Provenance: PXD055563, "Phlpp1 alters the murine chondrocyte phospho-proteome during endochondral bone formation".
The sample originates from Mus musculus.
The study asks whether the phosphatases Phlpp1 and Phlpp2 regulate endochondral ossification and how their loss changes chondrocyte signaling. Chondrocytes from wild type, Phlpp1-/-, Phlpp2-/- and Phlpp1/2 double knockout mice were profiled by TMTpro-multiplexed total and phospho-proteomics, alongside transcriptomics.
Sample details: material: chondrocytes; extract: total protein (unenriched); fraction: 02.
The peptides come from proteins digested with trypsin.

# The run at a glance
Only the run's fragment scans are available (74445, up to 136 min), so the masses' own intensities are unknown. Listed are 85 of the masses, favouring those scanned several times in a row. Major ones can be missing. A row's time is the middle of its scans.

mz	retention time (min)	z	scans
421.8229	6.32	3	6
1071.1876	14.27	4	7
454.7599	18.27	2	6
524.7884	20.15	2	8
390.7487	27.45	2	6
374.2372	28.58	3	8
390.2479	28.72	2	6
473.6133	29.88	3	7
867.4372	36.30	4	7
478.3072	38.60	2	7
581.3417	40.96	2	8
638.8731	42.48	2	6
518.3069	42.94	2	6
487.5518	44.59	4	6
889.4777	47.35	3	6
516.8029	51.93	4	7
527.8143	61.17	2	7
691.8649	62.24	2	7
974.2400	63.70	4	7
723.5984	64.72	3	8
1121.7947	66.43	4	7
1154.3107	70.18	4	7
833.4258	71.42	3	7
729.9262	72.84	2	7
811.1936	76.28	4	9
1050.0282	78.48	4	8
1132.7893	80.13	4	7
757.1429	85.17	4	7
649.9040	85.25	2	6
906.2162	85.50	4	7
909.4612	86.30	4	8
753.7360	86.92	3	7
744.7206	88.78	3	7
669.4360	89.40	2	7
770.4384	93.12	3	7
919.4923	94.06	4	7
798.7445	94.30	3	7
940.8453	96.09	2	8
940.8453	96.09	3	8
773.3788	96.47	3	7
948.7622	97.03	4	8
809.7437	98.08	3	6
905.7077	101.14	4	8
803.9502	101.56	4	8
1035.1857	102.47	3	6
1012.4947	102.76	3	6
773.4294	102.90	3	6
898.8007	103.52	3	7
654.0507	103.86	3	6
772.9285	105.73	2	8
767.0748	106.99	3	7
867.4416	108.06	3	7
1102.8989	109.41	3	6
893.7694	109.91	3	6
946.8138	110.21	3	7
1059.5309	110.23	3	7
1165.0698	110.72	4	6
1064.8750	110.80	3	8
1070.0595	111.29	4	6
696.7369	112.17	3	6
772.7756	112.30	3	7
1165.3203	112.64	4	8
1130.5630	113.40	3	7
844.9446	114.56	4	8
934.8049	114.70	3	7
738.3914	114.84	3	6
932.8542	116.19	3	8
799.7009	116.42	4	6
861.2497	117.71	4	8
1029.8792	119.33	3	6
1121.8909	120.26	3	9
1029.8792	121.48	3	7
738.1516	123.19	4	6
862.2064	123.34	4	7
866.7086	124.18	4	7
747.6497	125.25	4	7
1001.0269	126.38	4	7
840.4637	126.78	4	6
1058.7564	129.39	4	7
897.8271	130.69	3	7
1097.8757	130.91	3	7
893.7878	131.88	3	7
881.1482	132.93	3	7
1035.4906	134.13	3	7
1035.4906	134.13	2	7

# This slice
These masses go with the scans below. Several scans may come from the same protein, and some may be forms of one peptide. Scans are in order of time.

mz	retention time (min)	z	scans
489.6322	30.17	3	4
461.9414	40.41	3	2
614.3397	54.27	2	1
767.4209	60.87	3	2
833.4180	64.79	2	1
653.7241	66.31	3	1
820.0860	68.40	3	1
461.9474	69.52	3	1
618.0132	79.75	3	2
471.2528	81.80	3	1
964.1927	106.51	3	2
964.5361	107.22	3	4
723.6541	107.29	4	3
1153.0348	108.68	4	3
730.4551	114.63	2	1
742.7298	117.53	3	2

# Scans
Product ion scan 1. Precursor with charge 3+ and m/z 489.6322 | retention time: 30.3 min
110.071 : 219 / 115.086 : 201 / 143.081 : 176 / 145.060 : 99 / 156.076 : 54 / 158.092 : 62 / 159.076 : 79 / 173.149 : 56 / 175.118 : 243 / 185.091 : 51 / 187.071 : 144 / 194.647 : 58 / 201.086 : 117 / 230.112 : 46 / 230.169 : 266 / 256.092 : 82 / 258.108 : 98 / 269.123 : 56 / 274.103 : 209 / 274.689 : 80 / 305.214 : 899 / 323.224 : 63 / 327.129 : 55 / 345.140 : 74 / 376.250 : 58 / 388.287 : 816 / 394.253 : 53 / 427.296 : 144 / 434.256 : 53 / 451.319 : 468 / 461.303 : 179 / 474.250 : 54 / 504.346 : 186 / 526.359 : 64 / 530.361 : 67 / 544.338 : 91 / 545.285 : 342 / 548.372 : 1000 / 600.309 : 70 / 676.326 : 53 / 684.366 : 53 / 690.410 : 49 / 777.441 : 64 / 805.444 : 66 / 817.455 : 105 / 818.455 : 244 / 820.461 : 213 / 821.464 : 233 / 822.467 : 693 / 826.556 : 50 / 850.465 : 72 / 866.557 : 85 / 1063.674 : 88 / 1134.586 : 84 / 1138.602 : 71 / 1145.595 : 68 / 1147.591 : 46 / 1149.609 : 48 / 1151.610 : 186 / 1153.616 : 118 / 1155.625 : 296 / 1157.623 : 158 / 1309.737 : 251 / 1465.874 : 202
Assignment: no peptide assigned

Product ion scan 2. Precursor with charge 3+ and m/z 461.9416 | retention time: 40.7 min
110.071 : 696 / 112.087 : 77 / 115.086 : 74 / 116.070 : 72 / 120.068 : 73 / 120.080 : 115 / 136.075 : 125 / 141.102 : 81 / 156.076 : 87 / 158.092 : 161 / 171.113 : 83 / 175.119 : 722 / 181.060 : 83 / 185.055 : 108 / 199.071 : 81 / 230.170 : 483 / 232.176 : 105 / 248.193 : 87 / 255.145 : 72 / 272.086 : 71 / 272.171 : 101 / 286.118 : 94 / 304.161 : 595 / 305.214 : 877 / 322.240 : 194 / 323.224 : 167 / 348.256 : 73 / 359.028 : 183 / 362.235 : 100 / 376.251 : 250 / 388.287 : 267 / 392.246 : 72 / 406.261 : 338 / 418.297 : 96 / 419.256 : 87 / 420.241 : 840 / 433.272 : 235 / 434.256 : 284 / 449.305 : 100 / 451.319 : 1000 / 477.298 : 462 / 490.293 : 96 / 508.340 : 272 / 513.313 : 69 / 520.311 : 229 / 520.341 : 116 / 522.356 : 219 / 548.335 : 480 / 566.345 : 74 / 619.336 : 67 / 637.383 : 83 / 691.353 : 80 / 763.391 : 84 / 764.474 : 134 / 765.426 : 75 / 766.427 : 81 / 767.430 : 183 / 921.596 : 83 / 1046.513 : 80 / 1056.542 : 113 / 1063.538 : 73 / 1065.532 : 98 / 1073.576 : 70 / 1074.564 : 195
Assignment: (+304.21)-AGGESGVAK(+304.21)
ID confidence: 99%
Other possibilities: none close
From: Solute carrier family 12 member 2 (Slc12a2, P55012)
Matched peaks:
110.071 : 696 [?] / 112.087 : 77 [?] / 115.086 : 74 [?] / 116.070 : 72 [?] / 120.068 : 73 [?] / 120.080 : 115 [?] / 136.075 : 125 [?] / 141.102 : 81 [?] / 156.076 : 87 [?] / 158.092 : 161 [?] / 171.113 : 83 [?] / 175.119 : 722 [?] / 181.060 : 83 [?] / 185.055 : 108 [?] / 199.071 : 81 [?] / 230.170 : 483 [?] / 232.176 : 105 [?] / 248.193 : 87 [?] / 255.145 : 72 [?] / 272.086 : 71 [?] / 272.171 : 101 [?] / 286.118 : 94 [?] / 304.161 : 595 [?] / 305.214 : 877 [cleaved tag] / 322.240 : 194 [?] / 323.224 : 167 [?] / 348.256 : 73 [a1] / 359.028 : 183 [?] / 362.235 : 100 [?] / 376.251 : 250 [b1] / 388.287 : 267 [?] / 392.246 : 72 [?] / 406.261 : 338 [?] / 418.297 : 96 [?] / 419.256 : 87 [?] / 420.241 : 840 [?] / 433.272 : 235 [b2] / 434.256 : 284 [?] / 449.305 : 100 [?] / 451.319 : 1000 [y1] / 477.298 : 462 [?] / 490.293 : 96 [b3] / 508.340 : 272 [?] / 513.313 : 69 [?] / 520.311 : 229 [?] / 520.341 : 116 [?] / 522.356 : 219 [y2] / 548.335 : 480 [?] / 566.345 : 74 [?] / 619.336 : 67 [b4] / 637.383 : 83 [?] / 691.353 : 80 [?] / 763.391 : 84 [b6] / 764.474 : 134 [?] / 765.426 : 75 [?] / 766.427 : 81 [?] / 767.430 : 183 [?] / 921.596 : 83 [?] / 1046.513 : 80 [?] / 1056.542 : 113 [?] / 1063.538 : 73 [?] / 1065.532 : 98 [?] / 1073.576 : 70 [?] / 1074.564 : 195 [?]

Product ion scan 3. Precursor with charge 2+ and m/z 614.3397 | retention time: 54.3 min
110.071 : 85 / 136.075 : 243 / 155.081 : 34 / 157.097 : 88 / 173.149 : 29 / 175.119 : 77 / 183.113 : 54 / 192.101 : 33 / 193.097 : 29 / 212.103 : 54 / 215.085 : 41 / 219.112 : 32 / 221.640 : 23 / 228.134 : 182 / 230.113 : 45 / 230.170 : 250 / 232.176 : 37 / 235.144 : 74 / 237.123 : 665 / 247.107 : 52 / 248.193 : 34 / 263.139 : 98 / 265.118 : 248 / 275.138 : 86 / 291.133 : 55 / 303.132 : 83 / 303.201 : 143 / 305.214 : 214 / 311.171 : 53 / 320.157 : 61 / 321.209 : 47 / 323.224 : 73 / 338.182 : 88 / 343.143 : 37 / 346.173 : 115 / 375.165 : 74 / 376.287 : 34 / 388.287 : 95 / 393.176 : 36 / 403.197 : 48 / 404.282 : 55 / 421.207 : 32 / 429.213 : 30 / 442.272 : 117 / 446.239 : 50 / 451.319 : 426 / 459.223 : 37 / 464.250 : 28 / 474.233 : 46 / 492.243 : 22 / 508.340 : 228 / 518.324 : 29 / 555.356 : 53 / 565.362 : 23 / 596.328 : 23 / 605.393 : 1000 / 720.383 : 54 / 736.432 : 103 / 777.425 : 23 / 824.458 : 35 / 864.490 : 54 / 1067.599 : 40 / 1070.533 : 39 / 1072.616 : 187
Assignment: TYVGAMPGK(+304.21)
ID confidence: 99%
Other possibilities: none close
From: Lon protease homolog, mitochondrial (Lonp1, Q8CGK3)
Matched peaks:
110.071 : 85 [?] / 136.075 : 243 [Imm-Y] / 155.081 : 34 [PG internal] / 157.097 : 88 [VG internal] / 173.149 : 29 [?] / 175.119 : 77 [?] / 183.113 : 54 [?] / 192.101 : 33 [?] / 193.097 : 29 [?] / 212.103 : 54 [?] / 215.085 : 41 [?] / 219.112 : 32 [?] / 221.640 : 23 [?] / 228.134 : 182 [VGA internal] / 230.113 : 45 [?] / 230.170 : 250 [?] / 232.176 : 37 [?] / 235.144 : 74 [YV-CO internal] / 237.123 : 665 [a2] / 247.107 : 52 [b2-H2O] / 248.193 : 34 [?] / 263.139 : 98 [YV internal] / 265.118 : 248 [b2] / 275.138 : 86 [?] / 291.133 : 55 [?] / 303.132 : 83 [?] / 303.201 : 143 [?] / 305.214 : 214 [cleaved tag] / 311.171 : 53 [?] / 320.157 : 61 [YVG internal] / 321.209 : 47 [?] / 323.224 : 73 [?] / 338.182 : 88 [?] / 343.143 : 37 [?] / 346.173 : 115 [b3-H2O] / 375.165 : 74 [?] / 376.287 : 34 [?] / 388.287 : 95 [?] / 393.176 : 36 [?] / 403.197 : 48 [b4-H2O] / 404.282 : 55 [?] / 421.207 : 32 [b4] / 429.213 : 30 [?] / 442.272 : 117 [?] / 446.239 : 50 [?] / 451.319 : 426 [y1] / 459.223 : 37 [?] / 464.250 : 28 [a5] / 474.233 : 46 [b5-H2O] / 492.243 : 22 [b5] / 508.340 : 228 [y2] / 518.324 : 29 [?] / 555.356 : 53 [?] / 565.362 : 23 [?] / 596.328 : 23 [?] / 605.393 : 1000 [y3] / 720.383 : 54 [?] / 736.432 : 103 [y4] / 777.425 : 23 [?] / 824.458 : 35 [?] / 864.490 : 54 [y6] / 1067.599 : 40 [?] / 1070.533 : 39 [?] / 1072.616 : 187 [?]

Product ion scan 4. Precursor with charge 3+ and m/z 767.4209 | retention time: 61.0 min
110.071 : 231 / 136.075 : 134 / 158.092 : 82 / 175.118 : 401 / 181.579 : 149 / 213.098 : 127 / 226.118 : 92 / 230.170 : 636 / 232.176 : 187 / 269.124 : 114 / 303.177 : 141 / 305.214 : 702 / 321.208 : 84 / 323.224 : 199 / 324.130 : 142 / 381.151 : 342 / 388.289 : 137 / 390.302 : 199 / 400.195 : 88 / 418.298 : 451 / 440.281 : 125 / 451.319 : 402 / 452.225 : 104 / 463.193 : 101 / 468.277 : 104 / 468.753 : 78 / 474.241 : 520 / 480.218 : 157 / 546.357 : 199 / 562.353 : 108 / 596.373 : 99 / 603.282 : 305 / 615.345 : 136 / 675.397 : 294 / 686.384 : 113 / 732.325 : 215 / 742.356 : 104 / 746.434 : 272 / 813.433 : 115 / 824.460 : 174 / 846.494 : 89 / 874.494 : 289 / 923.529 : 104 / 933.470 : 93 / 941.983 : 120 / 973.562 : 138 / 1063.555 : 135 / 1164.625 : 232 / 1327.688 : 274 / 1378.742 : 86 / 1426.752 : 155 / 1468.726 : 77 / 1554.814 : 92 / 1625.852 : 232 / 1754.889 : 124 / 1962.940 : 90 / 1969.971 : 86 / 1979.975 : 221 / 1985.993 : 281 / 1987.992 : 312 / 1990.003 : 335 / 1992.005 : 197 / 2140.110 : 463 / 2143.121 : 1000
Assignment: (+304.21)-LQEAQVYK(+304.21)EEGNQR
ID confidence: 99%
Other possibilities: none close
From: Tetratricopeptide repeat protein 9C (Ttc9c, Q810A3)
Matched peaks:
110.071 : 231 [?] / 136.075 : 134 [Imm-Y] / 158.092 : 82 [y1-NH3] / 175.118 : 401 [y1] / 181.579 : 149 [?] / 213.098 : 127 [?] / 226.118 : 92 [?] / 230.170 : 636 [?] / 232.176 : 187 [?] / 269.124 : 114 [?] / 303.177 : 141 [y2] / 305.214 : 702 [cleaved tag] / 321.208 : 84 [?] / 323.224 : 199 [?] / 324.130 : 142 [?] / 381.151 : 342 [?] / 388.289 : 137 [?] / 390.302 : 199 [a1] / 400.195 : 88 [y3-NH3] / 418.298 : 451 [b1] / 440.281 : 125 [?] / 451.319 : 402 [?] / 452.225 : 104 [?] / 463.193 : 101 [?] / 468.277 : 104 [?] / 468.753 : 78 [?] / 474.241 : 520 [y4] / 480.218 : 157 [?] / 546.357 : 199 [b2] / 562.353 : 108 [?] / 596.373 : 99 [?] / 603.282 : 305 [y5] / 615.345 : 136 [?] / 675.397 : 294 [b3] / 686.384 : 113 [?] / 732.325 : 215 [y6] / 742.356 : 104 [?] / 746.434 : 272 [b4] / 813.433 : 115 [y11++] / 824.460 : 174 [?] / 846.494 : 89 [a5] / 874.494 : 289 [b5] / 923.529 : 104 [?] / 933.470 : 93 [y13-NH3++] / 941.983 : 120 [y13++] / 973.562 : 138 [b6] / 1063.555 : 135 [?] / 1164.625 : 232 [y7] / 1327.688 : 274 [y8] / 1378.742 : 86 [?] / 1426.752 : 155 [y9] / 1468.726 : 77 [?] / 1554.814 : 92 [y10] / 1625.852 : 232 [y11] / 1754.889 : 124 [y12] / 1962.940 : 90 [?] / 1969.971 : 86 [?] / 1979.975 : 221 [?] / 1985.993 : 281 [?] / 1987.992 : 312 [?] / 1990.003 : 335 [?] / 1992.005 : 197 [?] / 2140.110 : 463 [?] / 2143.121 : 1000 [?]

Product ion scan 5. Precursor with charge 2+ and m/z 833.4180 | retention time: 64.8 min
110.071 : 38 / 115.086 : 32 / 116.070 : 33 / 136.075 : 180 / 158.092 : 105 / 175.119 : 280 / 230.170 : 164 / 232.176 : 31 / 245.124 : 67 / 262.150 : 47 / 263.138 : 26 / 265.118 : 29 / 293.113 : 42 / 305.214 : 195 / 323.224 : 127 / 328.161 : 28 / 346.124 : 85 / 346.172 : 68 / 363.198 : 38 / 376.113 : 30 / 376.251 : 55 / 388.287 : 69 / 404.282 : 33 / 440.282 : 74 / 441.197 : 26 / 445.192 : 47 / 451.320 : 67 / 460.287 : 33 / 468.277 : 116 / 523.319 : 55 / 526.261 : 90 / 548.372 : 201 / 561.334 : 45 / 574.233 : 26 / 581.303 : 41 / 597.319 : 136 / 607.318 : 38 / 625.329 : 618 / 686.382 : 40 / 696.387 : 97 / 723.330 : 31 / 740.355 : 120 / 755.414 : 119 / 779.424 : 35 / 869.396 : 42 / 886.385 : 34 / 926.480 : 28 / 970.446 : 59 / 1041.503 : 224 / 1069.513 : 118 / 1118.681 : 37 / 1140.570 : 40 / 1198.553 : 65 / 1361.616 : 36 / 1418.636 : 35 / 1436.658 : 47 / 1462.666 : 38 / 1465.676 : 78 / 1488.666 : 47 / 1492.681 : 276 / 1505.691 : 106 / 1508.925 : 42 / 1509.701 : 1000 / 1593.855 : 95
Assignment: (+304.21)-YEVTEDVYTSR
ID confidence: 99%
Other possibilities: none close
From: DCC-interacting protein 13-alpha (Appl1, Q8K3H0)
Matched peaks:
110.071 : 38 [?] / 115.086 : 32 [?] / 116.070 : 33 [?] / 136.075 : 180 [Imm-Y] / 158.092 : 105 [y1-NH3] / 175.119 : 280 [y1] / 230.170 : 164 [?] / 232.176 : 31 [?] / 245.124 : 67 [y2-NH3] / 262.150 : 47 [y2] / 263.138 : 26 [VY internal] / 265.118 : 29 [YT internal] / 293.113 : 42 [?] / 305.214 : 195 [cleaved tag] / 323.224 : 127 [?] / 328.161 : 28 [?] / 346.124 : 85 [TED internal] / 346.172 : 68 [y3-NH3] / 363.198 : 38 [y3] / 376.113 : 30 [?] / 376.251 : 55 [?] / 388.287 : 69 [?] / 404.282 : 33 [?] / 440.282 : 74 [a1] / 441.197 : 26 [?] / 445.192 : 47 [VTED internal] / 451.320 : 67 [?] / 460.287 : 33 [?] / 468.277 : 116 [b1] / 523.319 : 55 [?] / 526.261 : 90 [y4] / 548.372 : 201 [?] / 561.334 : 45 [?] / 574.233 : 26 [?] / 581.303 : 41 [?] / 597.319 : 136 [b2] / 607.318 : 38 [y5-H2O] / 625.329 : 618 [y5] / 686.382 : 40 [?] / 696.387 : 97 [b3] / 723.330 : 31 [y6-NH3] / 740.355 : 120 [y6] / 755.414 : 119 [?] / 779.424 : 35 [b4-H2O] / 869.396 : 42 [y7] / 886.385 : 34 [?] / 926.480 : 28 [b5] / 970.446 : 59 [y8] / 1041.503 : 224 [b6] / 1069.513 : 118 [y9] / 1118.681 : 37 [?] / 1140.570 : 40 [b7] / 1198.553 : 65 [y10] / 1361.616 : 36 [?] / 1418.636 : 35 [?] / 1436.658 : 47 [?] / 1462.666 : 38 [?] / 1465.676 : 78 [?] / 1488.666 : 47 [?] / 1492.681 : 276 [?] / 1505.691 : 106 [?] / 1508.925 : 42 [?] / 1509.701 : 1000 [?] / 1593.855 : 95 [?]

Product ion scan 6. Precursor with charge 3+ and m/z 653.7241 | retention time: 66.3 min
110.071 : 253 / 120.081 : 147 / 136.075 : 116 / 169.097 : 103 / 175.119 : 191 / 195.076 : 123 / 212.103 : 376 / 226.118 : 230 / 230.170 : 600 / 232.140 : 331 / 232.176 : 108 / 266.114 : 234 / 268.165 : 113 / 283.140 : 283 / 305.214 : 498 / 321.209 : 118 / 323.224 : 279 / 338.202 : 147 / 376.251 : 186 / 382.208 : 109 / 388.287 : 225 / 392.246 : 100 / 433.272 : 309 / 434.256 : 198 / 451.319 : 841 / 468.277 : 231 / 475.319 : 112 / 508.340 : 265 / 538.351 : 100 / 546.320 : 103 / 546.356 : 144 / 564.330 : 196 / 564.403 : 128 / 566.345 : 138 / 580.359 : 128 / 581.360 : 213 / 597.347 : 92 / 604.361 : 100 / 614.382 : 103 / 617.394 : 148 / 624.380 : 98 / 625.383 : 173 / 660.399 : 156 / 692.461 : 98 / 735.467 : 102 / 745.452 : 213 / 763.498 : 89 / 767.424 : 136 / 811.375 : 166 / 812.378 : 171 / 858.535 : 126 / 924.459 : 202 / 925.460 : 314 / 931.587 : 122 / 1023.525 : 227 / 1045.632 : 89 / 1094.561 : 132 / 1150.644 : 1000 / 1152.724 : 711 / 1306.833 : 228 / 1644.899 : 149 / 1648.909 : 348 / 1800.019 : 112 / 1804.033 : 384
Assignment: (+304.21)-ELGLEK(+304.21)DDK(+304.21)
ID confidence: 90%
Other possibilities: none close
From: Lon protease homolog, mitochondrial (Lonp1, Q8CGK3)
Matched peaks:
110.071 : 253 [?] / 120.081 : 147 [?] / 136.075 : 116 [?] / 169.097 : 103 [?] / 175.119 : 191 [?] / 195.076 : 123 [?] / 212.103 : 376 [?] / 226.118 : 230 [?] / 230.170 : 600 [?] / 232.140 : 331 [?] / 232.176 : 108 [?] / 266.114 : 234 [?] / 268.165 : 113 [?] / 283.140 : 283 [?] / 305.214 : 498 [cleaved tag] / 321.209 : 118 [?] / 323.224 : 279 [?] / 338.202 : 147 [?] / 376.251 : 186 [?] / 382.208 : 109 [?] / 388.287 : 225 [?] / 392.246 : 100 [?] / 433.272 : 309 [?] / 434.256 : 198 [b1] / 451.319 : 841 [y1] / 468.277 : 231 [?] / 475.319 : 112 [?] / 508.340 : 265 [?] / 538.351 : 100 [?] / 546.320 : 103 [?] / 546.356 : 144 [?] / 564.330 : 196 [?] / 564.403 : 128 [?] / 566.345 : 138 [y2] / 580.359 : 128 [?] / 581.360 : 213 [?] / 597.347 : 92 [?] / 604.361 : 100 [b3] / 614.382 : 103 [?] / 617.394 : 148 [?] / 624.380 : 98 [?] / 625.383 : 173 [?] / 660.399 : 156 [?] / 692.461 : 98 [?] / 735.467 : 102 [?] / 745.452 : 213 [?] / 763.498 : 89 [?] / 767.424 : 136 [?] / 811.375 : 166 [?] / 812.378 : 171 [?] / 858.535 : 126 [?] / 924.459 : 202 [?] / 925.460 : 314 [?] / 931.587 : 122 [?] / 1023.525 : 227 [?] / 1045.632 : 89 [?] / 1094.561 : 132 [?] / 1150.644 : 1000 [?] / 1152.724 : 711 [?] / 1306.833 : 228 [?] / 1644.899 : 149 [?] / 1648.909 : 348 [?] / 1800.019 : 112 [?] / 1804.033 : 384 [?]

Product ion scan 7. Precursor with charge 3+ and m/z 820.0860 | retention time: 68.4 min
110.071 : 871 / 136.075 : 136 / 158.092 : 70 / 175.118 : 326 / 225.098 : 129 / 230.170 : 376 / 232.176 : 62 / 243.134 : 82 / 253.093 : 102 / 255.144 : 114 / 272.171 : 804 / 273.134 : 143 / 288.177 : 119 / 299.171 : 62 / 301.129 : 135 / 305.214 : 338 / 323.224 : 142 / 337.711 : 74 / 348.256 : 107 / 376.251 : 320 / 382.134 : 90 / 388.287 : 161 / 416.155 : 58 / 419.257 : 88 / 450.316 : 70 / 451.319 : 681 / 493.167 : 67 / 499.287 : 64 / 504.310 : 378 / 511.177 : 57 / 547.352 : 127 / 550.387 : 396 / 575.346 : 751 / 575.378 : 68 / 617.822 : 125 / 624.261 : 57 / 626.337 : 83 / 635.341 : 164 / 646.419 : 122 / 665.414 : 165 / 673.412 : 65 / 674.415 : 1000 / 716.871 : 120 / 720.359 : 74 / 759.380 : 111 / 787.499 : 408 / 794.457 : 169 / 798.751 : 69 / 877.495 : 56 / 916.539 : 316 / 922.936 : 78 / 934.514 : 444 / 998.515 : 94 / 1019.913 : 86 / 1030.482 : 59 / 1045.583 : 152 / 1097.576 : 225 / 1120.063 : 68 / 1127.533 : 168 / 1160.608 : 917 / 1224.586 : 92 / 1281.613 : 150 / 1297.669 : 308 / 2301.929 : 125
Assignment: (+304.21)-AQAVLEEDHYGM(+15.99)EDVK(+304.21)
ID confidence: 99%
Other possibilities: none close
From: Lon protease homolog, mitochondrial (Lonp1, Q8CGK3)
Matched peaks:
110.071 : 871 [Imm-H] / 136.075 : 136 [Imm-Y] / 158.092 : 70 [?] / 175.118 : 326 [?] / 225.098 : 129 [DH-CO internal] / 230.170 : 376 [?] / 232.176 : 62 [?] / 243.134 : 82 [LE internal] / 253.093 : 102 [DH internal] / 255.144 : 114 [?] / 272.171 : 804 [?] / 273.134 : 143 [HY-CO internal] / 288.177 : 119 [?] / 299.171 : 62 [QAV internal] / 301.129 : 135 [HY internal] / 305.214 : 338 [cleaved tag] / 323.224 : 142 [?] / 337.711 : 74 [?] / 348.256 : 107 [a1] / 376.251 : 320 [b1] / 382.134 : 90 [EDH internal] / 388.287 : 161 [?] / 416.155 : 58 [DHY internal] / 419.257 : 88 [?] / 450.316 : 70 [?] / 451.319 : 681 [y1] / 493.167 : 67 [?] / 499.287 : 64 [?] / 504.310 : 378 [b2] / 511.177 : 57 [EEDH internal] / 547.352 : 127 [a3] / 550.387 : 396 [y2] / 575.346 : 751 [b3] / 575.378 : 68 [?] / 617.822 : 125 [?] / 624.261 : 57 [?] / 626.337 : 83 [?] / 635.341 : 164 [?] / 646.419 : 122 [a4] / 665.414 : 165 [y3] / 673.412 : 65 [?] / 674.415 : 1000 [b4] / 716.871 : 120 [?] / 720.359 : 74 [?] / 759.380 : 111 [b11++] / 787.499 : 408 [b5] / 794.457 : 169 [y4] / 798.751 : 69 [precursor-CH4SO+++] / 877.495 : 56 [y5-CH4SO] / 916.539 : 316 [b6] / 922.936 : 78 [?] / 934.514 : 444 [y6-CH4SO] / 998.515 : 94 [y6] / 1019.913 : 86 [?] / 1030.482 : 59 [?] / 1045.583 : 152 [b7] / 1097.576 : 225 [y7-CH4SO] / 1120.063 : 68 [?] / 1127.533 : 168 [?] / 1160.608 : 917 [b8] / 1224.586 : 92 [?] / 1281.613 : 150 [y8-NH3] / 1297.669 : 308 [b9] / 2301.929 : 125 [?]

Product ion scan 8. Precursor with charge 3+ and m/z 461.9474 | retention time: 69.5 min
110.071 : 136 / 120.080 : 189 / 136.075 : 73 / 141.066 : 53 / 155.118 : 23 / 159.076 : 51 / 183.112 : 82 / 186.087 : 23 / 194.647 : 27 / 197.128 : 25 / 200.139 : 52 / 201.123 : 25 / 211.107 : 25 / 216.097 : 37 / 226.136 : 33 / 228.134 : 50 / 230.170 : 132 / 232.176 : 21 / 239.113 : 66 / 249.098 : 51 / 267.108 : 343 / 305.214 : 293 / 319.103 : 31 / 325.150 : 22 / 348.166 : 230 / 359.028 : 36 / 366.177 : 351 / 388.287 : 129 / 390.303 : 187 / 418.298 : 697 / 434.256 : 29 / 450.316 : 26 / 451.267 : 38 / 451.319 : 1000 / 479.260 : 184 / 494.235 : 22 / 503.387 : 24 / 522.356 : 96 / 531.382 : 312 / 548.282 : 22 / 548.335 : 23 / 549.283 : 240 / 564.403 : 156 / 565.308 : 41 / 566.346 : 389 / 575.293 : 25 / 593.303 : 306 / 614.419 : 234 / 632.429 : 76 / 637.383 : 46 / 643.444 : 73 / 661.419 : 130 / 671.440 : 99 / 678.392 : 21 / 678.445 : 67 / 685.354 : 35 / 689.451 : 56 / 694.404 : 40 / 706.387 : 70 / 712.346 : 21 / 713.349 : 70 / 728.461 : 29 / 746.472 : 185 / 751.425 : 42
Assignment: HEVININLK(+304.21)
ID confidence: 99%
Other possibilities: none close
From: Glutathione S-transferase omega-1 (Gsto1, O09131) (or a close relative)
Matched peaks:
110.071 : 136 [Imm-H] / 120.080 : 189 [?] / 136.075 : 73 [?] / 141.066 : 53 [?] / 155.118 : 23 [?] / 159.076 : 51 [?] / 183.112 : 82 [?] / 186.087 : 23 [?] / 194.647 : 27 [?] / 197.128 : 25 [?] / 200.139 : 52 [IN-CO internal] / 201.123 : 25 [?] / 211.107 : 25 [?] / 216.097 : 37 [?] / 226.136 : 33 [?] / 228.134 : 50 [IN internal] / 230.170 : 132 [?] / 232.176 : 21 [?] / 239.113 : 66 [a2] / 249.098 : 51 [b2-H2O] / 267.108 : 343 [b2] / 305.214 : 293 [cleaved tag] / 319.103 : 31 [?] / 325.150 : 22 [?] / 348.166 : 230 [b3-H2O] / 359.028 : 36 [?] / 366.177 : 351 [b3] / 388.287 : 129 [?] / 390.303 : 187 [?] / 418.298 : 697 [?] / 434.256 : 29 [?] / 450.316 : 26 [?] / 451.267 : 38 [a4] / 451.319 : 1000 [y1] / 479.260 : 184 [b4] / 494.235 : 22 [?] / 503.387 : 24 [?] / 522.356 : 96 [?] / 531.382 : 312 [?] / 548.282 : 22 [?] / 548.335 : 23 [?] / 549.283 : 240 [?] / 564.403 : 156 [y2] / 565.308 : 41 [a5] / 566.346 : 389 [?] / 575.293 : 25 [b5-H2O] / 593.303 : 306 [b5] / 614.419 : 234 [?] / 632.429 : 76 [?] / 637.383 : 46 [?] / 643.444 : 73 [?] / 661.419 : 130 [y3-NH3] / 671.440 : 99 [?] / 678.392 : 21 [a6] / 678.445 : 67 [y3] / 685.354 : 35 [?] / 689.451 : 56 [?] / 694.404 : 40 [?] / 706.387 : 70 [b6] / 712.346 : 21 [?] / 713.349 : 70 [?] / 728.461 : 29 [?] / 746.472 : 185 [?] / 751.425 : 42 [?]

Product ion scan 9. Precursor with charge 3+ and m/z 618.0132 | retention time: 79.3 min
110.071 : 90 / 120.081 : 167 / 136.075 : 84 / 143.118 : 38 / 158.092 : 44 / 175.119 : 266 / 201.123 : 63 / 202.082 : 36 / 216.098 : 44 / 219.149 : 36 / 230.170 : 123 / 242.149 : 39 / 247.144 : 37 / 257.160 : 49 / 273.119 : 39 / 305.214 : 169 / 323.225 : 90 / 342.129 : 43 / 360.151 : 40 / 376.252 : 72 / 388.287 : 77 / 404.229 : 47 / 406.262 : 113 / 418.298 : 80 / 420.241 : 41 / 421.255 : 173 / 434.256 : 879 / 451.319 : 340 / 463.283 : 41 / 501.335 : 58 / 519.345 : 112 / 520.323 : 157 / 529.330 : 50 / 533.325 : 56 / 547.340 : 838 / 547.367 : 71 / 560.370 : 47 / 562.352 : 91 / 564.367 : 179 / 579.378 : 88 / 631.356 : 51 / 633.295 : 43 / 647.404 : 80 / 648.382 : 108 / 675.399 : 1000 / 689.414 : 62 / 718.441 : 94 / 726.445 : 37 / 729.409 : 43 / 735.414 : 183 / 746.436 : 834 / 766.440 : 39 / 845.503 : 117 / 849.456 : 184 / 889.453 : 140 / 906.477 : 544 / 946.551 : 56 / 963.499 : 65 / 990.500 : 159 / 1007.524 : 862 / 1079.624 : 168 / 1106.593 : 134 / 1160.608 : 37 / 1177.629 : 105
Assignment: (+304.21)-EIQAVTGNSQVFVR
ID confidence: 99%
Other possibilities: none close
From: Retinol dehydrogenase 11 (Rdh11, Q9QYF1)
Matched peaks:
110.071 : 90 [?] / 120.081 : 167 [Imm-F] / 136.075 : 84 [?] / 143.118 : 38 [?] / 158.092 : 44 [y1-NH3] / 175.119 : 266 [y1] / 201.123 : 63 [VT internal] / 202.082 : 36 [NS internal] / 216.098 : 44 [SQ internal] / 219.149 : 36 [VF-CO internal] / 230.170 : 123 [?] / 242.149 : 39 [IQ internal] / 247.144 : 37 [VF internal] / 257.160 : 49 [y2-NH3] / 273.119 : 39 [TGN internal] / 305.214 : 169 [cleaved tag] / 323.225 : 90 [?] / 342.129 : 43 [?] / 360.151 : 40 [TGNS internal] / 376.252 : 72 [?] / 388.287 : 77 [?] / 404.229 : 47 [y3-NH3] / 406.262 : 113 [a1] / 418.298 : 80 [?] / 420.241 : 41 [?] / 421.255 : 173 [y3] / 434.256 : 879 [b1] / 451.319 : 340 [?] / 463.283 : 41 [?] / 501.335 : 58 [?] / 519.345 : 112 [a2] / 520.323 : 157 [y4] / 529.330 : 50 [b2-H2O] / 533.325 : 56 [?] / 547.340 : 838 [b2] / 547.367 : 71 [?] / 560.370 : 47 [?] / 562.352 : 91 [?] / 564.367 : 179 [?] / 579.378 : 88 [?] / 631.356 : 51 [y5-NH3] / 633.295 : 43 [?] / 647.404 : 80 [a3] / 648.382 : 108 [y5] / 675.399 : 1000 [b3] / 689.414 : 62 [?] / 718.441 : 94 [a4] / 726.445 : 37 [?] / 729.409 : 43 [b4-NH3] / 735.414 : 183 [y6] / 746.436 : 834 [b4] / 766.440 : 39 [?] / 845.503 : 117 [b5] / 849.456 : 184 [y7] / 889.453 : 140 [y8-NH3] / 906.477 : 544 [y8] / 946.551 : 56 [b6] / 963.499 : 65 [?] / 990.500 : 159 [y9-NH3] / 1007.524 : 862 [y9] / 1079.624 : 168 [?] / 1106.593 : 134 [y10] / 1160.608 : 37 [y11-NH3] / 1177.629 : 105 [y11]

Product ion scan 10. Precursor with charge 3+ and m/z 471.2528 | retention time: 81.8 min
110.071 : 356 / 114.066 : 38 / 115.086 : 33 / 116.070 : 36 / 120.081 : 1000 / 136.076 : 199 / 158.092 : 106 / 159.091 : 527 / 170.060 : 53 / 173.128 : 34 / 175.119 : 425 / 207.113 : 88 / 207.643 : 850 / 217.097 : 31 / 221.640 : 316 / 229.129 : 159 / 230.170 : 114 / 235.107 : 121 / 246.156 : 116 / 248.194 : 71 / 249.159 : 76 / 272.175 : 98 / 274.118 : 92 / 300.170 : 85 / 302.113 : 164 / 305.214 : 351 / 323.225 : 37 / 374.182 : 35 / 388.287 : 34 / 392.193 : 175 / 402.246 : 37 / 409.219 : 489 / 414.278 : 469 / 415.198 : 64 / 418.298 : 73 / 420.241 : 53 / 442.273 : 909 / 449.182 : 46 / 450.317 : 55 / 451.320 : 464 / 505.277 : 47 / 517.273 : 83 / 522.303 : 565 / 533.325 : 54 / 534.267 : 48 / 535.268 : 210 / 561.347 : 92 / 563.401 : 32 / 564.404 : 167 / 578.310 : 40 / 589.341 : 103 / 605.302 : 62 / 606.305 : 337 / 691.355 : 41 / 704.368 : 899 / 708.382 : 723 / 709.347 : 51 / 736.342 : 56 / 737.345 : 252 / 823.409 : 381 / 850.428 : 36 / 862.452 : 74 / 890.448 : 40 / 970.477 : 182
Assignment: (+304.21)-HFDWLYAR
ID confidence: 99%
Other possibilities: none close
From: Sorting nexin-18 (Snx18, Q91ZR2)
Matched peaks:
110.071 : 356 [Imm-H] / 114.066 : 38 [?] / 115.086 : 33 [?] / 116.070 : 36 [?] / 120.081 : 1000 [Imm-F] / 136.076 : 199 [Imm-Y] / 158.092 : 106 [y1-NH3] / 159.091 : 527 [Imm-W] / 170.060 : 53 [?] / 173.128 : 34 [?] / 175.119 : 425 [y1] / 207.113 : 88 [YA-CO internal] / 207.643 : 850 [?] / 217.097 : 31 [?] / 221.640 : 316 [b1++] / 229.129 : 159 [y2-NH3] / 230.170 : 114 [?] / 235.107 : 121 [YA internal] / 246.156 : 116 [y2] / 248.194 : 71 [?] / 249.159 : 76 [?] / 272.175 : 98 [WL-CO internal] / 274.118 : 92 [DW-CO internal] / 300.170 : 85 [WL internal] / 302.113 : 164 [DW internal] / 305.214 : 351 [cleaved tag] / 323.225 : 37 [?] / 374.182 : 35 [?] / 388.287 : 34 [?] / 392.193 : 175 [y3-NH3] / 402.246 : 37 [?] / 409.219 : 489 [y3] / 414.278 : 469 [a1] / 415.198 : 64 [DWL internal] / 418.298 : 73 [?] / 420.241 : 53 [?] / 442.273 : 909 [b1] / 449.182 : 46 [FDW internal] / 450.317 : 55 [?] / 451.320 : 464 [?] / 505.277 : 47 [y4-NH3] / 517.273 : 83 [?] / 522.303 : 565 [y4] / 533.325 : 54 [?] / 534.267 : 48 [WLYA internal] / 535.268 : 210 [?] / 561.347 : 92 [a2] / 563.401 : 32 [?] / 564.404 : 167 [?] / 578.310 : 40 [?] / 589.341 : 103 [b2] / 605.302 : 62 [?] / 606.305 : 337 [?] / 691.355 : 41 [y5-NH3] / 704.368 : 899 [b3] / 708.382 : 723 [y5] / 709.347 : 51 [?] / 736.342 : 56 [?] / 737.345 : 252 [?] / 823.409 : 381 [y6] / 850.428 : 36 [?] / 862.452 : 74 [a4] / 890.448 : 40 [b4] / 970.477 : 182 [y7]

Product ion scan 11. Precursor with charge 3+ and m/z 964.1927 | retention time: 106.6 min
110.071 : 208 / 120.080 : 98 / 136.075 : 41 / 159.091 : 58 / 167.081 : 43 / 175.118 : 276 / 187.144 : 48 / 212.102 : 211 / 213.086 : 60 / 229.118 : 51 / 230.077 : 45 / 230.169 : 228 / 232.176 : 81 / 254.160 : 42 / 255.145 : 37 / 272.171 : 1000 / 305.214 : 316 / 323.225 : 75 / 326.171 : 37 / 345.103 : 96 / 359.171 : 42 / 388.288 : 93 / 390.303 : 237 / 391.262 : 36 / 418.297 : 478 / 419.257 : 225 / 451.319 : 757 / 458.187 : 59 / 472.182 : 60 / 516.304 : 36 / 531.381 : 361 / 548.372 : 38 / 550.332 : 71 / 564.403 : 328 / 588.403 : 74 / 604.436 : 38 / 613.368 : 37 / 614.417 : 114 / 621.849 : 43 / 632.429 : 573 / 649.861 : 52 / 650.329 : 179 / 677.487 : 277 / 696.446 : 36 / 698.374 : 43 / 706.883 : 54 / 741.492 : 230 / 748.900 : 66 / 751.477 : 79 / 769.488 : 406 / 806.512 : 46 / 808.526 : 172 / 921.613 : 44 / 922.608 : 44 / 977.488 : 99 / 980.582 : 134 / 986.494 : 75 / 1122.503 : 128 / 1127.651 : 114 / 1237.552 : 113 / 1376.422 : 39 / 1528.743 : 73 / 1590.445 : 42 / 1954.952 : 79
Assignment: (+304.21)-IITHPNFNGN(-17.03)TLDNDIM(+15.99)LIK(+304.21)
ID confidence: 55%
Other possibilities: (+304.21)-IITHPNFNGNTLDN(-17.03)DIM(+15.99)LIK(+304.21) [15%]
Same sequence; the site is what is uncertain.
From: Trypsin (P00761, Sus scrofa), a common contaminant, if the peptide is right
Matched peaks for the leading candidate:
110.071 : 208 [Imm-H] / 120.080 : 98 [Imm-F] / 136.075 : 41 [?] / 159.091 : 58 [?] / 167.081 : 43 [?] / 175.118 : 276 [?] / 187.144 : 48 [?] / 212.102 : 211 [PN internal] / 213.086 : 60 [?] / 229.118 : 51 [LD internal] / 230.077 : 45 [DN internal] / 230.169 : 228 [?] / 232.176 : 81 [?] / 254.160 : 42 [?] / 255.145 : 37 [?] / 272.171 : 1000 [?] / 305.214 : 316 [cleaved tag] / 323.225 : 75 [?] / 326.171 : 37 [?] / 345.103 : 96 [DND internal] / 359.171 : 42 [PNF internal] / 388.288 : 93 [?] / 390.303 : 237 [a1] / 391.262 : 36 [?] / 418.297 : 478 [b1] / 419.257 : 225 [?] / 451.319 : 757 [y1] / 458.187 : 59 [LDND internal] / 472.182 : 60 [?] / 516.304 : 36 [?] / 531.381 : 361 [b2] / 548.372 : 38 [?] / 550.332 : 71 [?] / 564.403 : 328 [y2] / 588.403 : 74 [?] / 604.436 : 38 [a3] / 613.368 : 37 [?] / 614.417 : 114 [b3-H2O] / 621.849 : 43 [?] / 632.429 : 573 [b3] / 649.861 : 52 [b9++] / 650.329 : 179 [?] / 677.487 : 277 [y3] / 696.446 : 36 [?] / 698.374 : 43 [b10++] / 706.883 : 54 [?] / 741.492 : 230 [a4] / 748.900 : 66 [b11++] / 751.477 : 79 [b4-H2O] / 769.488 : 406 [b4] / 806.512 : 46 [y4-H2O] / 808.526 : 172 [?] / 921.613 : 44 [?] / 922.608 : 44 [?] / 977.488 : 99 [b15++] / 980.582 : 134 [b6] / 986.494 : 75 [?] / 1122.503 : 128 [?] / 1127.651 : 114 [b7] / 1237.552 : 113 [?] / 1376.422 : 39 [?] / 1528.743 : 73 [?] / 1590.445 : 42 [?] / 1954.952 : 79 [?]

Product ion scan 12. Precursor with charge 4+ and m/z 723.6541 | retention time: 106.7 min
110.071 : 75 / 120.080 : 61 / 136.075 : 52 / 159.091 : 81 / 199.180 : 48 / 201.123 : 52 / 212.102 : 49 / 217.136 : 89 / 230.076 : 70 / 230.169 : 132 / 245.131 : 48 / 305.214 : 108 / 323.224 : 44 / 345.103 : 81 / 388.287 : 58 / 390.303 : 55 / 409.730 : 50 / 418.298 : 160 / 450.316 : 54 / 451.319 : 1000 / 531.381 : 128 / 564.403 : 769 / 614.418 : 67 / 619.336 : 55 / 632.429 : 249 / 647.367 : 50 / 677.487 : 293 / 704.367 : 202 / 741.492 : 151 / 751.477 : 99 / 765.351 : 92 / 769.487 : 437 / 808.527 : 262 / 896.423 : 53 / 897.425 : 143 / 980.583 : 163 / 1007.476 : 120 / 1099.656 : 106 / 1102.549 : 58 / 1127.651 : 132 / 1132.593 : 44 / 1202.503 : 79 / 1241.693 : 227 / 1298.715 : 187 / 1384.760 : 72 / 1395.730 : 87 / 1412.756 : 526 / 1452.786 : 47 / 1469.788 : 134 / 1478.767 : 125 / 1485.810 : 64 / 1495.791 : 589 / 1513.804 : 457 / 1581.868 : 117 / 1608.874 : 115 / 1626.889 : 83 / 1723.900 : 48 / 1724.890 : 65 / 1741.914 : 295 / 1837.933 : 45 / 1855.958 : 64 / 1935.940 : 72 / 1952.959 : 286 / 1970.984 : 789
Assignment: (+304.21)-IITHPNFNGNTLDNDIMLIK(+304.21)
ID confidence: 99%
Other possibilities: none close
From: Trypsin (P00761, Sus scrofa), a common contaminant
Matched peaks:
110.071 : 75 [Imm-H] / 120.080 : 61 [Imm-F] / 136.075 : 52 [?] / 159.091 : 81 [?] / 199.180 : 48 [?] / 201.123 : 52 [?] / 212.102 : 49 [PN internal] / 217.136 : 89 [IM-CO internal] / 230.076 : 70 [DN internal] / 230.169 : 132 [?] / 245.131 : 48 [IM internal] / 305.214 : 108 [cleaved tag] / 323.224 : 44 [?] / 345.103 : 81 [DND internal] / 388.287 : 58 [?] / 390.303 : 55 [a1] / 409.730 : 50 [?] / 418.298 : 160 [b1] / 450.316 : 54 [?] / 451.319 : 1000 [y1] / 531.381 : 128 [b2] / 564.403 : 769 [y2] / 614.418 : 67 [b3-H2O] / 619.336 : 55 [?] / 632.429 : 249 [b3] / 647.367 : 50 [?] / 677.487 : 293 [y3] / 704.367 : 202 [?] / 741.492 : 151 [a4] / 751.477 : 99 [b4-H2O] / 765.351 : 92 [?] / 769.487 : 437 [b4] / 808.527 : 262 [y4] / 896.423 : 53 [?] / 897.425 : 143 [?] / 980.583 : 163 [b6] / 1007.476 : 120 [?] / 1099.656 : 106 [a7] / 1102.549 : 58 [?] / 1127.651 : 132 [b7] / 1132.593 : 44 [?] / 1202.503 : 79 [?] / 1241.693 : 227 [b8] / 1298.715 : 187 [b9] / 1384.760 : 72 [a10] / 1395.730 : 87 [b10-NH3] / 1412.756 : 526 [b10] / 1452.786 : 47 [?] / 1469.788 : 134 [?] / 1478.767 : 125 [?] / 1485.810 : 64 [a11] / 1495.791 : 589 [b11-H2O] / 1513.804 : 457 [b11] / 1581.868 : 117 [?] / 1608.874 : 115 [b12-H2O] / 1626.889 : 83 [b12] / 1723.900 : 48 [b13-H2O] / 1724.890 : 65 [b13-NH3] / 1741.914 : 295 [b13] / 1837.933 : 45 [b14-H2O] / 1855.958 : 64 [b14] / 1935.940 : 72 [?] / 1952.959 : 286 [b15-H2O] / 1970.984 : 789 [b15]

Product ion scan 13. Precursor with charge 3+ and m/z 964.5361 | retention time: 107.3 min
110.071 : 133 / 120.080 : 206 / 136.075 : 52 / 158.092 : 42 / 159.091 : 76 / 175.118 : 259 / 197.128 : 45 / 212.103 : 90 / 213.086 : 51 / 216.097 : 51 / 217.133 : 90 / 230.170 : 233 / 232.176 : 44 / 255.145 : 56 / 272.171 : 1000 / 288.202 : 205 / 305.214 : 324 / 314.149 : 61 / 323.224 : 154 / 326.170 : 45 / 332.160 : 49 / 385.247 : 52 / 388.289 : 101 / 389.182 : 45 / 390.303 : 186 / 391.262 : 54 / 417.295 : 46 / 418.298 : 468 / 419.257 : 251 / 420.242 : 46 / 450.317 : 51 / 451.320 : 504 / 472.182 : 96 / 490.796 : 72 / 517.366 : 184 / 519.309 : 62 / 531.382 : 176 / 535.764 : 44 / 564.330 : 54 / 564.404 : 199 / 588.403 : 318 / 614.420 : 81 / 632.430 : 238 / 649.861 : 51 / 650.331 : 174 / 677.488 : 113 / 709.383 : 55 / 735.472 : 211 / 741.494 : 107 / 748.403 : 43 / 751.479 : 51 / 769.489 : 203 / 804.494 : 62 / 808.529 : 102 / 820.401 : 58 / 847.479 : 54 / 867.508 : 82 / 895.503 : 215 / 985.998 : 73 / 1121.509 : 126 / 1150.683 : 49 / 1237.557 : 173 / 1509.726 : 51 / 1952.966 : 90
The same neutral mass as scan 12, in a different charge state. Shared peaks include that scan's b1, b2, b3, b4, y1, y2, y3 and y4.
Assignment: (+304.21)-IITHPNFNGNTLDNDIMLIK(+304.21)
ID confidence: 99%
Other possibilities: none close
From: Trypsin (P00761, Sus scrofa), a common contaminant
Matched peaks:
110.071 : 133 [Imm-H] / 120.080 : 206 [Imm-F] / 136.075 : 52 [?] / 158.092 : 42 [?] / 159.091 : 76 [?] / 175.118 : 259 [?] / 197.128 : 45 [?] / 212.103 : 90 [?] / 213.086 : 51 [?] / 216.097 : 51 [?] / 217.133 : 90 [?] / 230.170 : 233 [?] / 232.176 : 44 [?] / 255.145 : 56 [?] / 272.171 : 1000 [?] / 288.202 : 205 [?] / 305.214 : 324 [cleaved tag] / 314.149 : 61 [?] / 323.224 : 154 [?] / 326.170 : 45 [?] / 332.160 : 49 [?] / 385.247 : 52 [b4++] / 388.289 : 101 [?] / 389.182 : 45 [?] / 390.303 : 186 [a1] / 391.262 : 54 [?] / 417.295 : 46 [?] / 418.298 : 468 [b1] / 419.257 : 251 [?] / 420.242 : 46 [?] / 450.317 : 51 [?] / 451.320 : 504 [y1] / 472.182 : 96 [?] / 490.796 : 72 [b6++] / 517.366 : 184 [?] / 519.309 : 62 [?] / 531.382 : 176 [b2] / 535.764 : 44 [?] / 564.330 : 54 [b7++] / 564.404 : 199 [y2] / 588.403 : 318 [?] / 614.420 : 81 [b3-H2O] / 632.430 : 238 [b3] / 649.861 : 51 [b9++] / 650.331 : 174 [?] / 677.488 : 113 [y3] / 709.383 : 55 [?] / 735.472 : 211 [?] / 741.494 : 107 [a4] / 748.403 : 43 [b11-H2O++] / 751.479 : 51 [b4-H2O] / 769.489 : 203 [b4] / 804.494 : 62 [?] / 808.529 : 102 [y4] / 820.401 : 58 [?] / 847.479 : 54 [?] / 867.508 : 82 [?] / 895.503 : 215 [?] / 985.998 : 73 [b15++] / 1121.509 : 126 [?] / 1150.683 : 49 [y7] / 1237.557 : 173 [?] / 1509.726 : 51 [?] / 1952.966 : 90 [b15-H2O]

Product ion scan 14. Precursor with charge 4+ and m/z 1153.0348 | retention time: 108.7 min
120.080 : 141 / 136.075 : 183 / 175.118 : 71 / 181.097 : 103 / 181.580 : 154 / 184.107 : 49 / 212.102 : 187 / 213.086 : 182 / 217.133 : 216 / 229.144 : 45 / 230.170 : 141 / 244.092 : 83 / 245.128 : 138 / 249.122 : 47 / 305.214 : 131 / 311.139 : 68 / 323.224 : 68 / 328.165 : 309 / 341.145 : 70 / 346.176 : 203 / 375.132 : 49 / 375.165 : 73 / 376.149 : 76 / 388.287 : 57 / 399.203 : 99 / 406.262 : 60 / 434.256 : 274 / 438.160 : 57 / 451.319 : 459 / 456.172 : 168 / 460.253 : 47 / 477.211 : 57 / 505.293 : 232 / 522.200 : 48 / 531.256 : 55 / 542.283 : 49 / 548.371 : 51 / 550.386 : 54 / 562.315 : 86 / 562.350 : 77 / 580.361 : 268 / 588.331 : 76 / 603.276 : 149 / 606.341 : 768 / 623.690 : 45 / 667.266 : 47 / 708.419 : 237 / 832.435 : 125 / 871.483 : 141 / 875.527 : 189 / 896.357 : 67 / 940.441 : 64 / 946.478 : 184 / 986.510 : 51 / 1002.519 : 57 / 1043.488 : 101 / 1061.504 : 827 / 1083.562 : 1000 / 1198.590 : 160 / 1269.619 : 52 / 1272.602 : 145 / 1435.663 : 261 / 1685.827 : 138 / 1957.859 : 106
Assignment: (+304.21)-EATPENDPNYFMNEPTFYTSDGVPFTAADPDYQEK(+304.21)
ID confidence: 99%
Other possibilities: none close
From: Polyadenylate-binding protein-interacting protein 1 (Paip1, Q8VE62)
Matched peaks:
120.080 : 141 [Imm-F] / 136.075 : 183 [Imm-Y] / 175.118 : 71 [?] / 181.097 : 103 [?] / 181.580 : 154 [?] / 184.107 : 49 [PN-CO internal] / 212.102 : 187 [PN internal] / 213.086 : 182 [DP internal] / 217.133 : 216 [PF-CO internal] / 229.144 : 45 [?] / 230.170 : 141 [?] / 244.092 : 83 [EN internal] / 245.128 : 138 [PF internal] / 249.122 : 47 [TF internal] / 305.214 : 131 [cleaved tag] / 311.139 : 68 [YF internal] / 323.224 : 68 [?] / 328.165 : 309 [PTF-H2O internal] / 341.145 : 70 [PEN internal] / 346.176 : 203 [PTF internal] / 375.132 : 49 [MNE internal] / 375.165 : 73 [PNY internal] / 376.149 : 76 [PDY internal] / 388.287 : 57 [?] / 399.203 : 99 [?] / 406.262 : 60 [a1] / 434.256 : 274 [b1] / 438.160 : 57 [?] / 451.319 : 459 [y1] / 456.172 : 168 [PEND internal] / 460.253 : 47 [?] / 477.211 : 57 [?] / 505.293 : 232 [b2] / 522.200 : 48 [FMNE internal] / 531.256 : 55 [?] / 542.283 : 49 [y6++] / 548.371 : 51 [?] / 550.386 : 54 [?] / 562.315 : 86 [?] / 562.350 : 77 [y2-H2O] / 580.361 : 268 [y2] / 588.331 : 76 [b3-H2O] / 603.276 : 149 [PFTAAD internal] / 606.341 : 768 [b3] / 623.690 : 45 [?] / 667.266 : 47 [PENDPN internal] / 708.419 : 237 [y3] / 832.435 : 125 [b5] / 871.483 : 141 [y4] / 875.527 : 189 [?] / 896.357 : 67 [?] / 940.441 : 64 [?] / 946.478 : 184 [b6] / 986.510 : 51 [y5] / 1002.519 : 57 [?] / 1043.488 : 101 [b7-H2O] / 1061.504 : 827 [b7] / 1083.562 : 1000 [y6] / 1198.590 : 160 [y7] / 1269.619 : 52 [y8] / 1272.602 : 145 [b9] / 1435.663 : 261 [b10] / 1685.827 : 138 [y12] / 1957.859 : 106 [?]

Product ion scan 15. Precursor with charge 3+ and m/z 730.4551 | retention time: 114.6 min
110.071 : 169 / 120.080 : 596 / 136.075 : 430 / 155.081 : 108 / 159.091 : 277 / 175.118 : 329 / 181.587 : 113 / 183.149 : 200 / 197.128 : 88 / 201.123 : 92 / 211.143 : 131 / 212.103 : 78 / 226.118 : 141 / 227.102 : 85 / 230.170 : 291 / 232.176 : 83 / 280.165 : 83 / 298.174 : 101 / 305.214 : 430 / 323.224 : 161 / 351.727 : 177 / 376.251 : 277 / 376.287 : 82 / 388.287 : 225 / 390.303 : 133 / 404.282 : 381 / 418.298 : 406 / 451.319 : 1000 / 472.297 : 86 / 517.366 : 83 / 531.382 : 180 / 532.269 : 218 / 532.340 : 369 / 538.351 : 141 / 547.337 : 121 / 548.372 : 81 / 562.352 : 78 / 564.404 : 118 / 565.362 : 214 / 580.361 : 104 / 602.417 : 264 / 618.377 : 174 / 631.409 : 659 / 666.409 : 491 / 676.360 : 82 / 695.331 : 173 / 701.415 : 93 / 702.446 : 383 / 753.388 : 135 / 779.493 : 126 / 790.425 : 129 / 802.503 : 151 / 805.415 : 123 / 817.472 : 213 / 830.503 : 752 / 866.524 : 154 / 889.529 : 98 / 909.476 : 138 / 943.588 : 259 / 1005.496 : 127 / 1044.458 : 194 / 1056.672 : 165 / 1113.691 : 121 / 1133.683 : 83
Assignment: (+304.21)-VQVAQILGPLSITNK(+304.21)
ID confidence: 99%
Other possibilities: none close
From: Ubiquitin-associated domain-containing protein 2 (Ubac2, Q8R1K1)
Matched peaks:
110.071 : 169 [?] / 120.080 : 596 [?] / 136.075 : 430 [?] / 155.081 : 108 [?] / 159.091 : 277 [?] / 175.118 : 329 [?] / 181.587 : 113 [?] / 183.149 : 200 [?] / 197.128 : 88 [?] / 201.123 : 92 [?] / 211.143 : 131 [?] / 212.103 : 78 [?] / 226.118 : 141 [?] / 227.102 : 85 [?] / 230.170 : 291 [?] / 232.176 : 83 [?] / 280.165 : 83 [PLS-H2O internal] / 298.174 : 101 [PLS internal] / 305.214 : 430 [cleaved tag] / 323.224 : 161 [?] / 351.727 : 177 [?] / 376.251 : 277 [?] / 376.287 : 82 [a1] / 388.287 : 225 [?] / 390.303 : 133 [?] / 404.282 : 381 [b1] / 418.298 : 406 [?] / 451.319 : 1000 [y1] / 472.297 : 86 [?] / 517.366 : 83 [?] / 531.382 : 180 [?] / 532.269 : 218 [?] / 532.340 : 369 [b2] / 538.351 : 141 [?] / 547.337 : 121 [?] / 548.372 : 81 [?] / 562.352 : 78 [?] / 564.404 : 118 [?] / 565.362 : 214 [y2] / 580.361 : 104 [?] / 602.417 : 264 [?] / 618.377 : 174 [?] / 631.409 : 659 [b3] / 666.409 : 491 [y3] / 676.360 : 82 [?] / 695.331 : 173 [?] / 701.415 : 93 [?] / 702.446 : 383 [b4] / 753.388 : 135 [?] / 779.493 : 126 [y4] / 790.425 : 129 [?] / 802.503 : 151 [?] / 805.415 : 123 [?] / 817.472 : 213 [?] / 830.503 : 752 [b5] / 866.524 : 154 [y5] / 889.529 : 98 [?] / 909.476 : 138 [?] / 943.588 : 259 [b6] / 1005.496 : 127 [?] / 1044.458 : 194 [?] / 1056.672 : 165 [b7] / 1113.691 : 121 [b8] / 1133.683 : 83 [y8]

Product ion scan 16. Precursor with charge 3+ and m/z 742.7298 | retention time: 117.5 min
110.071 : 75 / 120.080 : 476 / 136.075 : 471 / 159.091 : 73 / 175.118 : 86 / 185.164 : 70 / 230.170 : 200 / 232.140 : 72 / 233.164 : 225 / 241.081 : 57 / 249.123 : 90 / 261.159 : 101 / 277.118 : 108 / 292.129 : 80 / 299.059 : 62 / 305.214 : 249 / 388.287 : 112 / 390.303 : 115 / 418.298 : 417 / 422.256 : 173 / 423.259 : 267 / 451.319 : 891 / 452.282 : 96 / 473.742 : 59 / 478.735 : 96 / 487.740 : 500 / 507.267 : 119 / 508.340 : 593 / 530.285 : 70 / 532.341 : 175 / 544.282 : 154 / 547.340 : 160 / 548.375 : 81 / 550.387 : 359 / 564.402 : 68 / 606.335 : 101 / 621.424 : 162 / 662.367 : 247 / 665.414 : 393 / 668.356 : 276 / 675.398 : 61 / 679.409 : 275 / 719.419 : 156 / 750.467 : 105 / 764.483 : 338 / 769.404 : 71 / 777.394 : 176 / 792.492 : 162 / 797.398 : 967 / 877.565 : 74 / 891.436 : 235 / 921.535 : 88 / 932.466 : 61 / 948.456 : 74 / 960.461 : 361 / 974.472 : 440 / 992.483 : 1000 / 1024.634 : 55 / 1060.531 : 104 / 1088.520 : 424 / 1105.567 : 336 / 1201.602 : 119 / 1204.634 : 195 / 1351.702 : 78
Assignment: (+304.21)-LNFIEENDEVLVAGFGR
ID confidence: 95%
Other possibilities: none close
From: Small ribosomal subunit protein uS12 (Rps23, P62267)
Matched peaks:
110.071 : 75 [?] / 120.080 : 476 [Imm-F] / 136.075 : 471 [?] / 159.091 : 73 [?] / 175.118 : 86 [y1] / 185.164 : 70 [?] / 230.170 : 200 [?] / 232.140 : 72 [y2] / 233.164 : 225 [?] / 241.081 : 57 [?] / 249.123 : 90 [?] / 261.159 : 101 [?] / 277.118 : 108 [?] / 292.129 : 80 [?] / 299.059 : 62 [?] / 305.214 : 249 [cleaved tag] / 388.287 : 112 [?] / 390.303 : 115 [a1] / 418.298 : 417 [b1] / 422.256 : 173 [?] / 423.259 : 267 [?] / 451.319 : 891 [?] / 452.282 : 96 [?] / 473.742 : 59 [?] / 478.735 : 96 [?] / 487.740 : 500 [?] / 507.267 : 119 [y5] / 508.340 : 593 [?] / 530.285 : 70 [?] / 532.341 : 175 [b2] / 544.282 : 154 [?] / 547.340 : 160 [?] / 548.375 : 81 [?] / 550.387 : 359 [?] / 564.402 : 68 [?] / 606.335 : 101 [y6] / 621.424 : 162 [?] / 662.367 : 247 [?] / 665.414 : 393 [?] / 668.356 : 276 [?] / 675.398 : 61 [?] / 679.409 : 275 [b3] / 719.419 : 156 [y7] / 750.467 : 105 [?] / 764.483 : 338 [?] / 769.404 : 71 [?] / 777.394 : 176 [?] / 792.492 : 162 [b4] / 797.398 : 967 [?] / 877.565 : 74 [?] / 891.436 : 235 [?] / 921.535 : 88 [b5] / 932.466 : 61 [?] / 948.456 : 74 [?] / 960.461 : 361 [?] / 974.472 : 440 [?] / 992.483 : 1000 [?] / 1024.634 : 55 [?] / 1060.531 : 104 [?] / 1088.520 : 424 [?] / 1105.567 : 336 [?] / 1201.602 : 119 [?] / 1204.634 : 195 [?] / 1351.702 : 78 [?]

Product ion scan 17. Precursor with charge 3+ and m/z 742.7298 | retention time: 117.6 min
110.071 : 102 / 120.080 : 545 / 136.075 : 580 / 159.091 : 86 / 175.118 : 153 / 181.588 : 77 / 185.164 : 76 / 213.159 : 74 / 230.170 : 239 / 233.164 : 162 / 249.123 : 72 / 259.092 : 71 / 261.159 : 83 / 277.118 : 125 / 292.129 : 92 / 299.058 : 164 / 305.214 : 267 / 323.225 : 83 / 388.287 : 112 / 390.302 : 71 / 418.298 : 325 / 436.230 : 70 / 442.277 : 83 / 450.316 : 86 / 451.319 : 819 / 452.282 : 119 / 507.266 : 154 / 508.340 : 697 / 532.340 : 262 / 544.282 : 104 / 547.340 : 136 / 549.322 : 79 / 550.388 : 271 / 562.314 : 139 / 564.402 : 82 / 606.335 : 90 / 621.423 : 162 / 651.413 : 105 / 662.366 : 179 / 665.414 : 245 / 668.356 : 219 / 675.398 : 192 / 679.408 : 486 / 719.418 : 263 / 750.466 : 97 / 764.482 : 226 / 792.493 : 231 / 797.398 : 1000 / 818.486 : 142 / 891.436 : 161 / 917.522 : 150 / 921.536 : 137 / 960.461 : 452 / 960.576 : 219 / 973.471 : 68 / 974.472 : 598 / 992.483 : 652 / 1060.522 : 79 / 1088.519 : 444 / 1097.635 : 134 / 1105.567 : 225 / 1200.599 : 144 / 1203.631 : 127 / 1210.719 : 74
The same precursor as scan 16 and at about the same time. Shared peaks include scan 16's b2, b3, b4, b5, y1, y5, y6 and y7.
Assignment: (+304.21)-LNFIEENDEVLVAGFGR
ID confidence: 99%
Other possibilities: none close
From: Small ribosomal subunit protein uS12 (Rps23, P62267)
Matched peaks:
110.071 : 102 [?] / 120.080 : 545 [Imm-F] / 136.075 : 580 [?] / 159.091 : 86 [?] / 175.118 : 153 [y1] / 181.588 : 77 [?] / 185.164 : 76 [?] / 213.159 : 74 [?] / 230.170 : 239 [?] / 233.164 : 162 [?] / 249.123 : 72 [?] / 259.092 : 71 [?] / 261.159 : 83 [?] / 277.118 : 125 [?] / 292.129 : 92 [?] / 299.058 : 164 [?] / 305.214 : 267 [cleaved tag] / 323.225 : 83 [?] / 388.287 : 112 [?] / 390.302 : 71 [a1] / 418.298 : 325 [b1] / 436.230 : 70 [y4] / 442.277 : 83 [?] / 450.316 : 86 [?] / 451.319 : 819 [?] / 452.282 : 119 [?] / 507.266 : 154 [y5] / 508.340 : 697 [?] / 532.340 : 262 [b2] / 544.282 : 104 [?] / 547.340 : 136 [?] / 549.322 : 79 [?] / 550.388 : 271 [?] / 562.314 : 139 [?] / 564.402 : 82 [?] / 606.335 : 90 [y6] / 621.423 : 162 [?] / 651.413 : 105 [a3] / 662.366 : 179 [?] / 665.414 : 245 [?] / 668.356 : 219 [?] / 675.398 : 192 [?] / 679.408 : 486 [b3] / 719.418 : 263 [y7] / 750.466 : 97 [?] / 764.482 : 226 [?] / 792.493 : 231 [b4] / 797.398 : 1000 [?] / 818.486 : 142 [y8] / 891.436 : 161 [?] / 917.522 : 150 [?] / 921.536 : 137 [b5] / 960.461 : 452 [?] / 960.576 : 219 [?] / 973.471 : 68 [?] / 974.472 : 598 [?] / 992.483 : 652 [?] / 1060.522 : 79 [?] / 1088.519 : 444 [?] / 1097.635 : 134 [?] / 1105.567 : 225 [?] / 1200.599 : 144 [?] / 1203.631 : 127 [?] / 1210.719 : 74 [?]

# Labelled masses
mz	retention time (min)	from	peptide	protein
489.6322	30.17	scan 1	unknown	-
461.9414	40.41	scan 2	(+304.21)-AGGESGVAK(+304.21)	Slc12a2
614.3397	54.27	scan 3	TYVGAMPGK(+304.21)	Lonp1
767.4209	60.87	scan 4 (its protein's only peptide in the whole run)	(+304.21)-LQEAQVYK(+304.21)EEGNQR	Ttc9c (rests on one peptide)
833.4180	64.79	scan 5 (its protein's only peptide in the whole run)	(+304.21)-YEVTEDVYTSR	Appl1 (rests on one peptide)
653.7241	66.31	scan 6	(+304.21)-ELGLEK(+304.21)DDK(+304.21)	Lonp1
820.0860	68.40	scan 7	(+304.21)-AQAVLEEDHYGM(+15.99)EDVK(+304.21)	Lonp1
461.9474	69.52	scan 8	HEVININLK(+304.21)	Gsto1 (or a close relative)
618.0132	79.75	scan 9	(+304.21)-EIQAVTGNSQVFVR	Rdh11
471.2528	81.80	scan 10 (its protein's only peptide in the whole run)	(+304.21)-HFDWLYAR	Snx18 (rests on one peptide)
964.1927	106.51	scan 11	(+304.21)-IITHPNFNGN(-17.03)TLDNDIM(+15.99)LIK(+304.21) (uncertain)	Trypsin (P00761) of Sus scrofa, a contaminant, if the peptide is right
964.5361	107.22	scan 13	(+304.21)-IITHPNFNGNTLDNDIMLIK(+304.21)	Trypsin (P00761) of Sus scrofa, a contaminant
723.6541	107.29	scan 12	(+304.21)-IITHPNFNGNTLDNDIMLIK(+304.21)	Trypsin (P00761) of Sus scrofa, a contaminant
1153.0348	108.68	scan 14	(+304.21)-EATPENDPNYFMNEPTFYTSDGVPFTAADPDYQEK(+304.21)	Paip1
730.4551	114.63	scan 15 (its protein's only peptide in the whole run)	(+304.21)-VQVAQILGPLSITNK(+304.21)	Ubac2 (rests on one peptide)
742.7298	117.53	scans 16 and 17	(+304.21)-LNFIEENDEVLVAGFGR	Rps23

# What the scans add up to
- Scans 3, 6 and 7: 3 peptides of Lon protease homolog, mitochondrial (Lonp1, Q8CGK3). These scans cover residues 395-403, 472-487 and 553-561 of its 949 residues.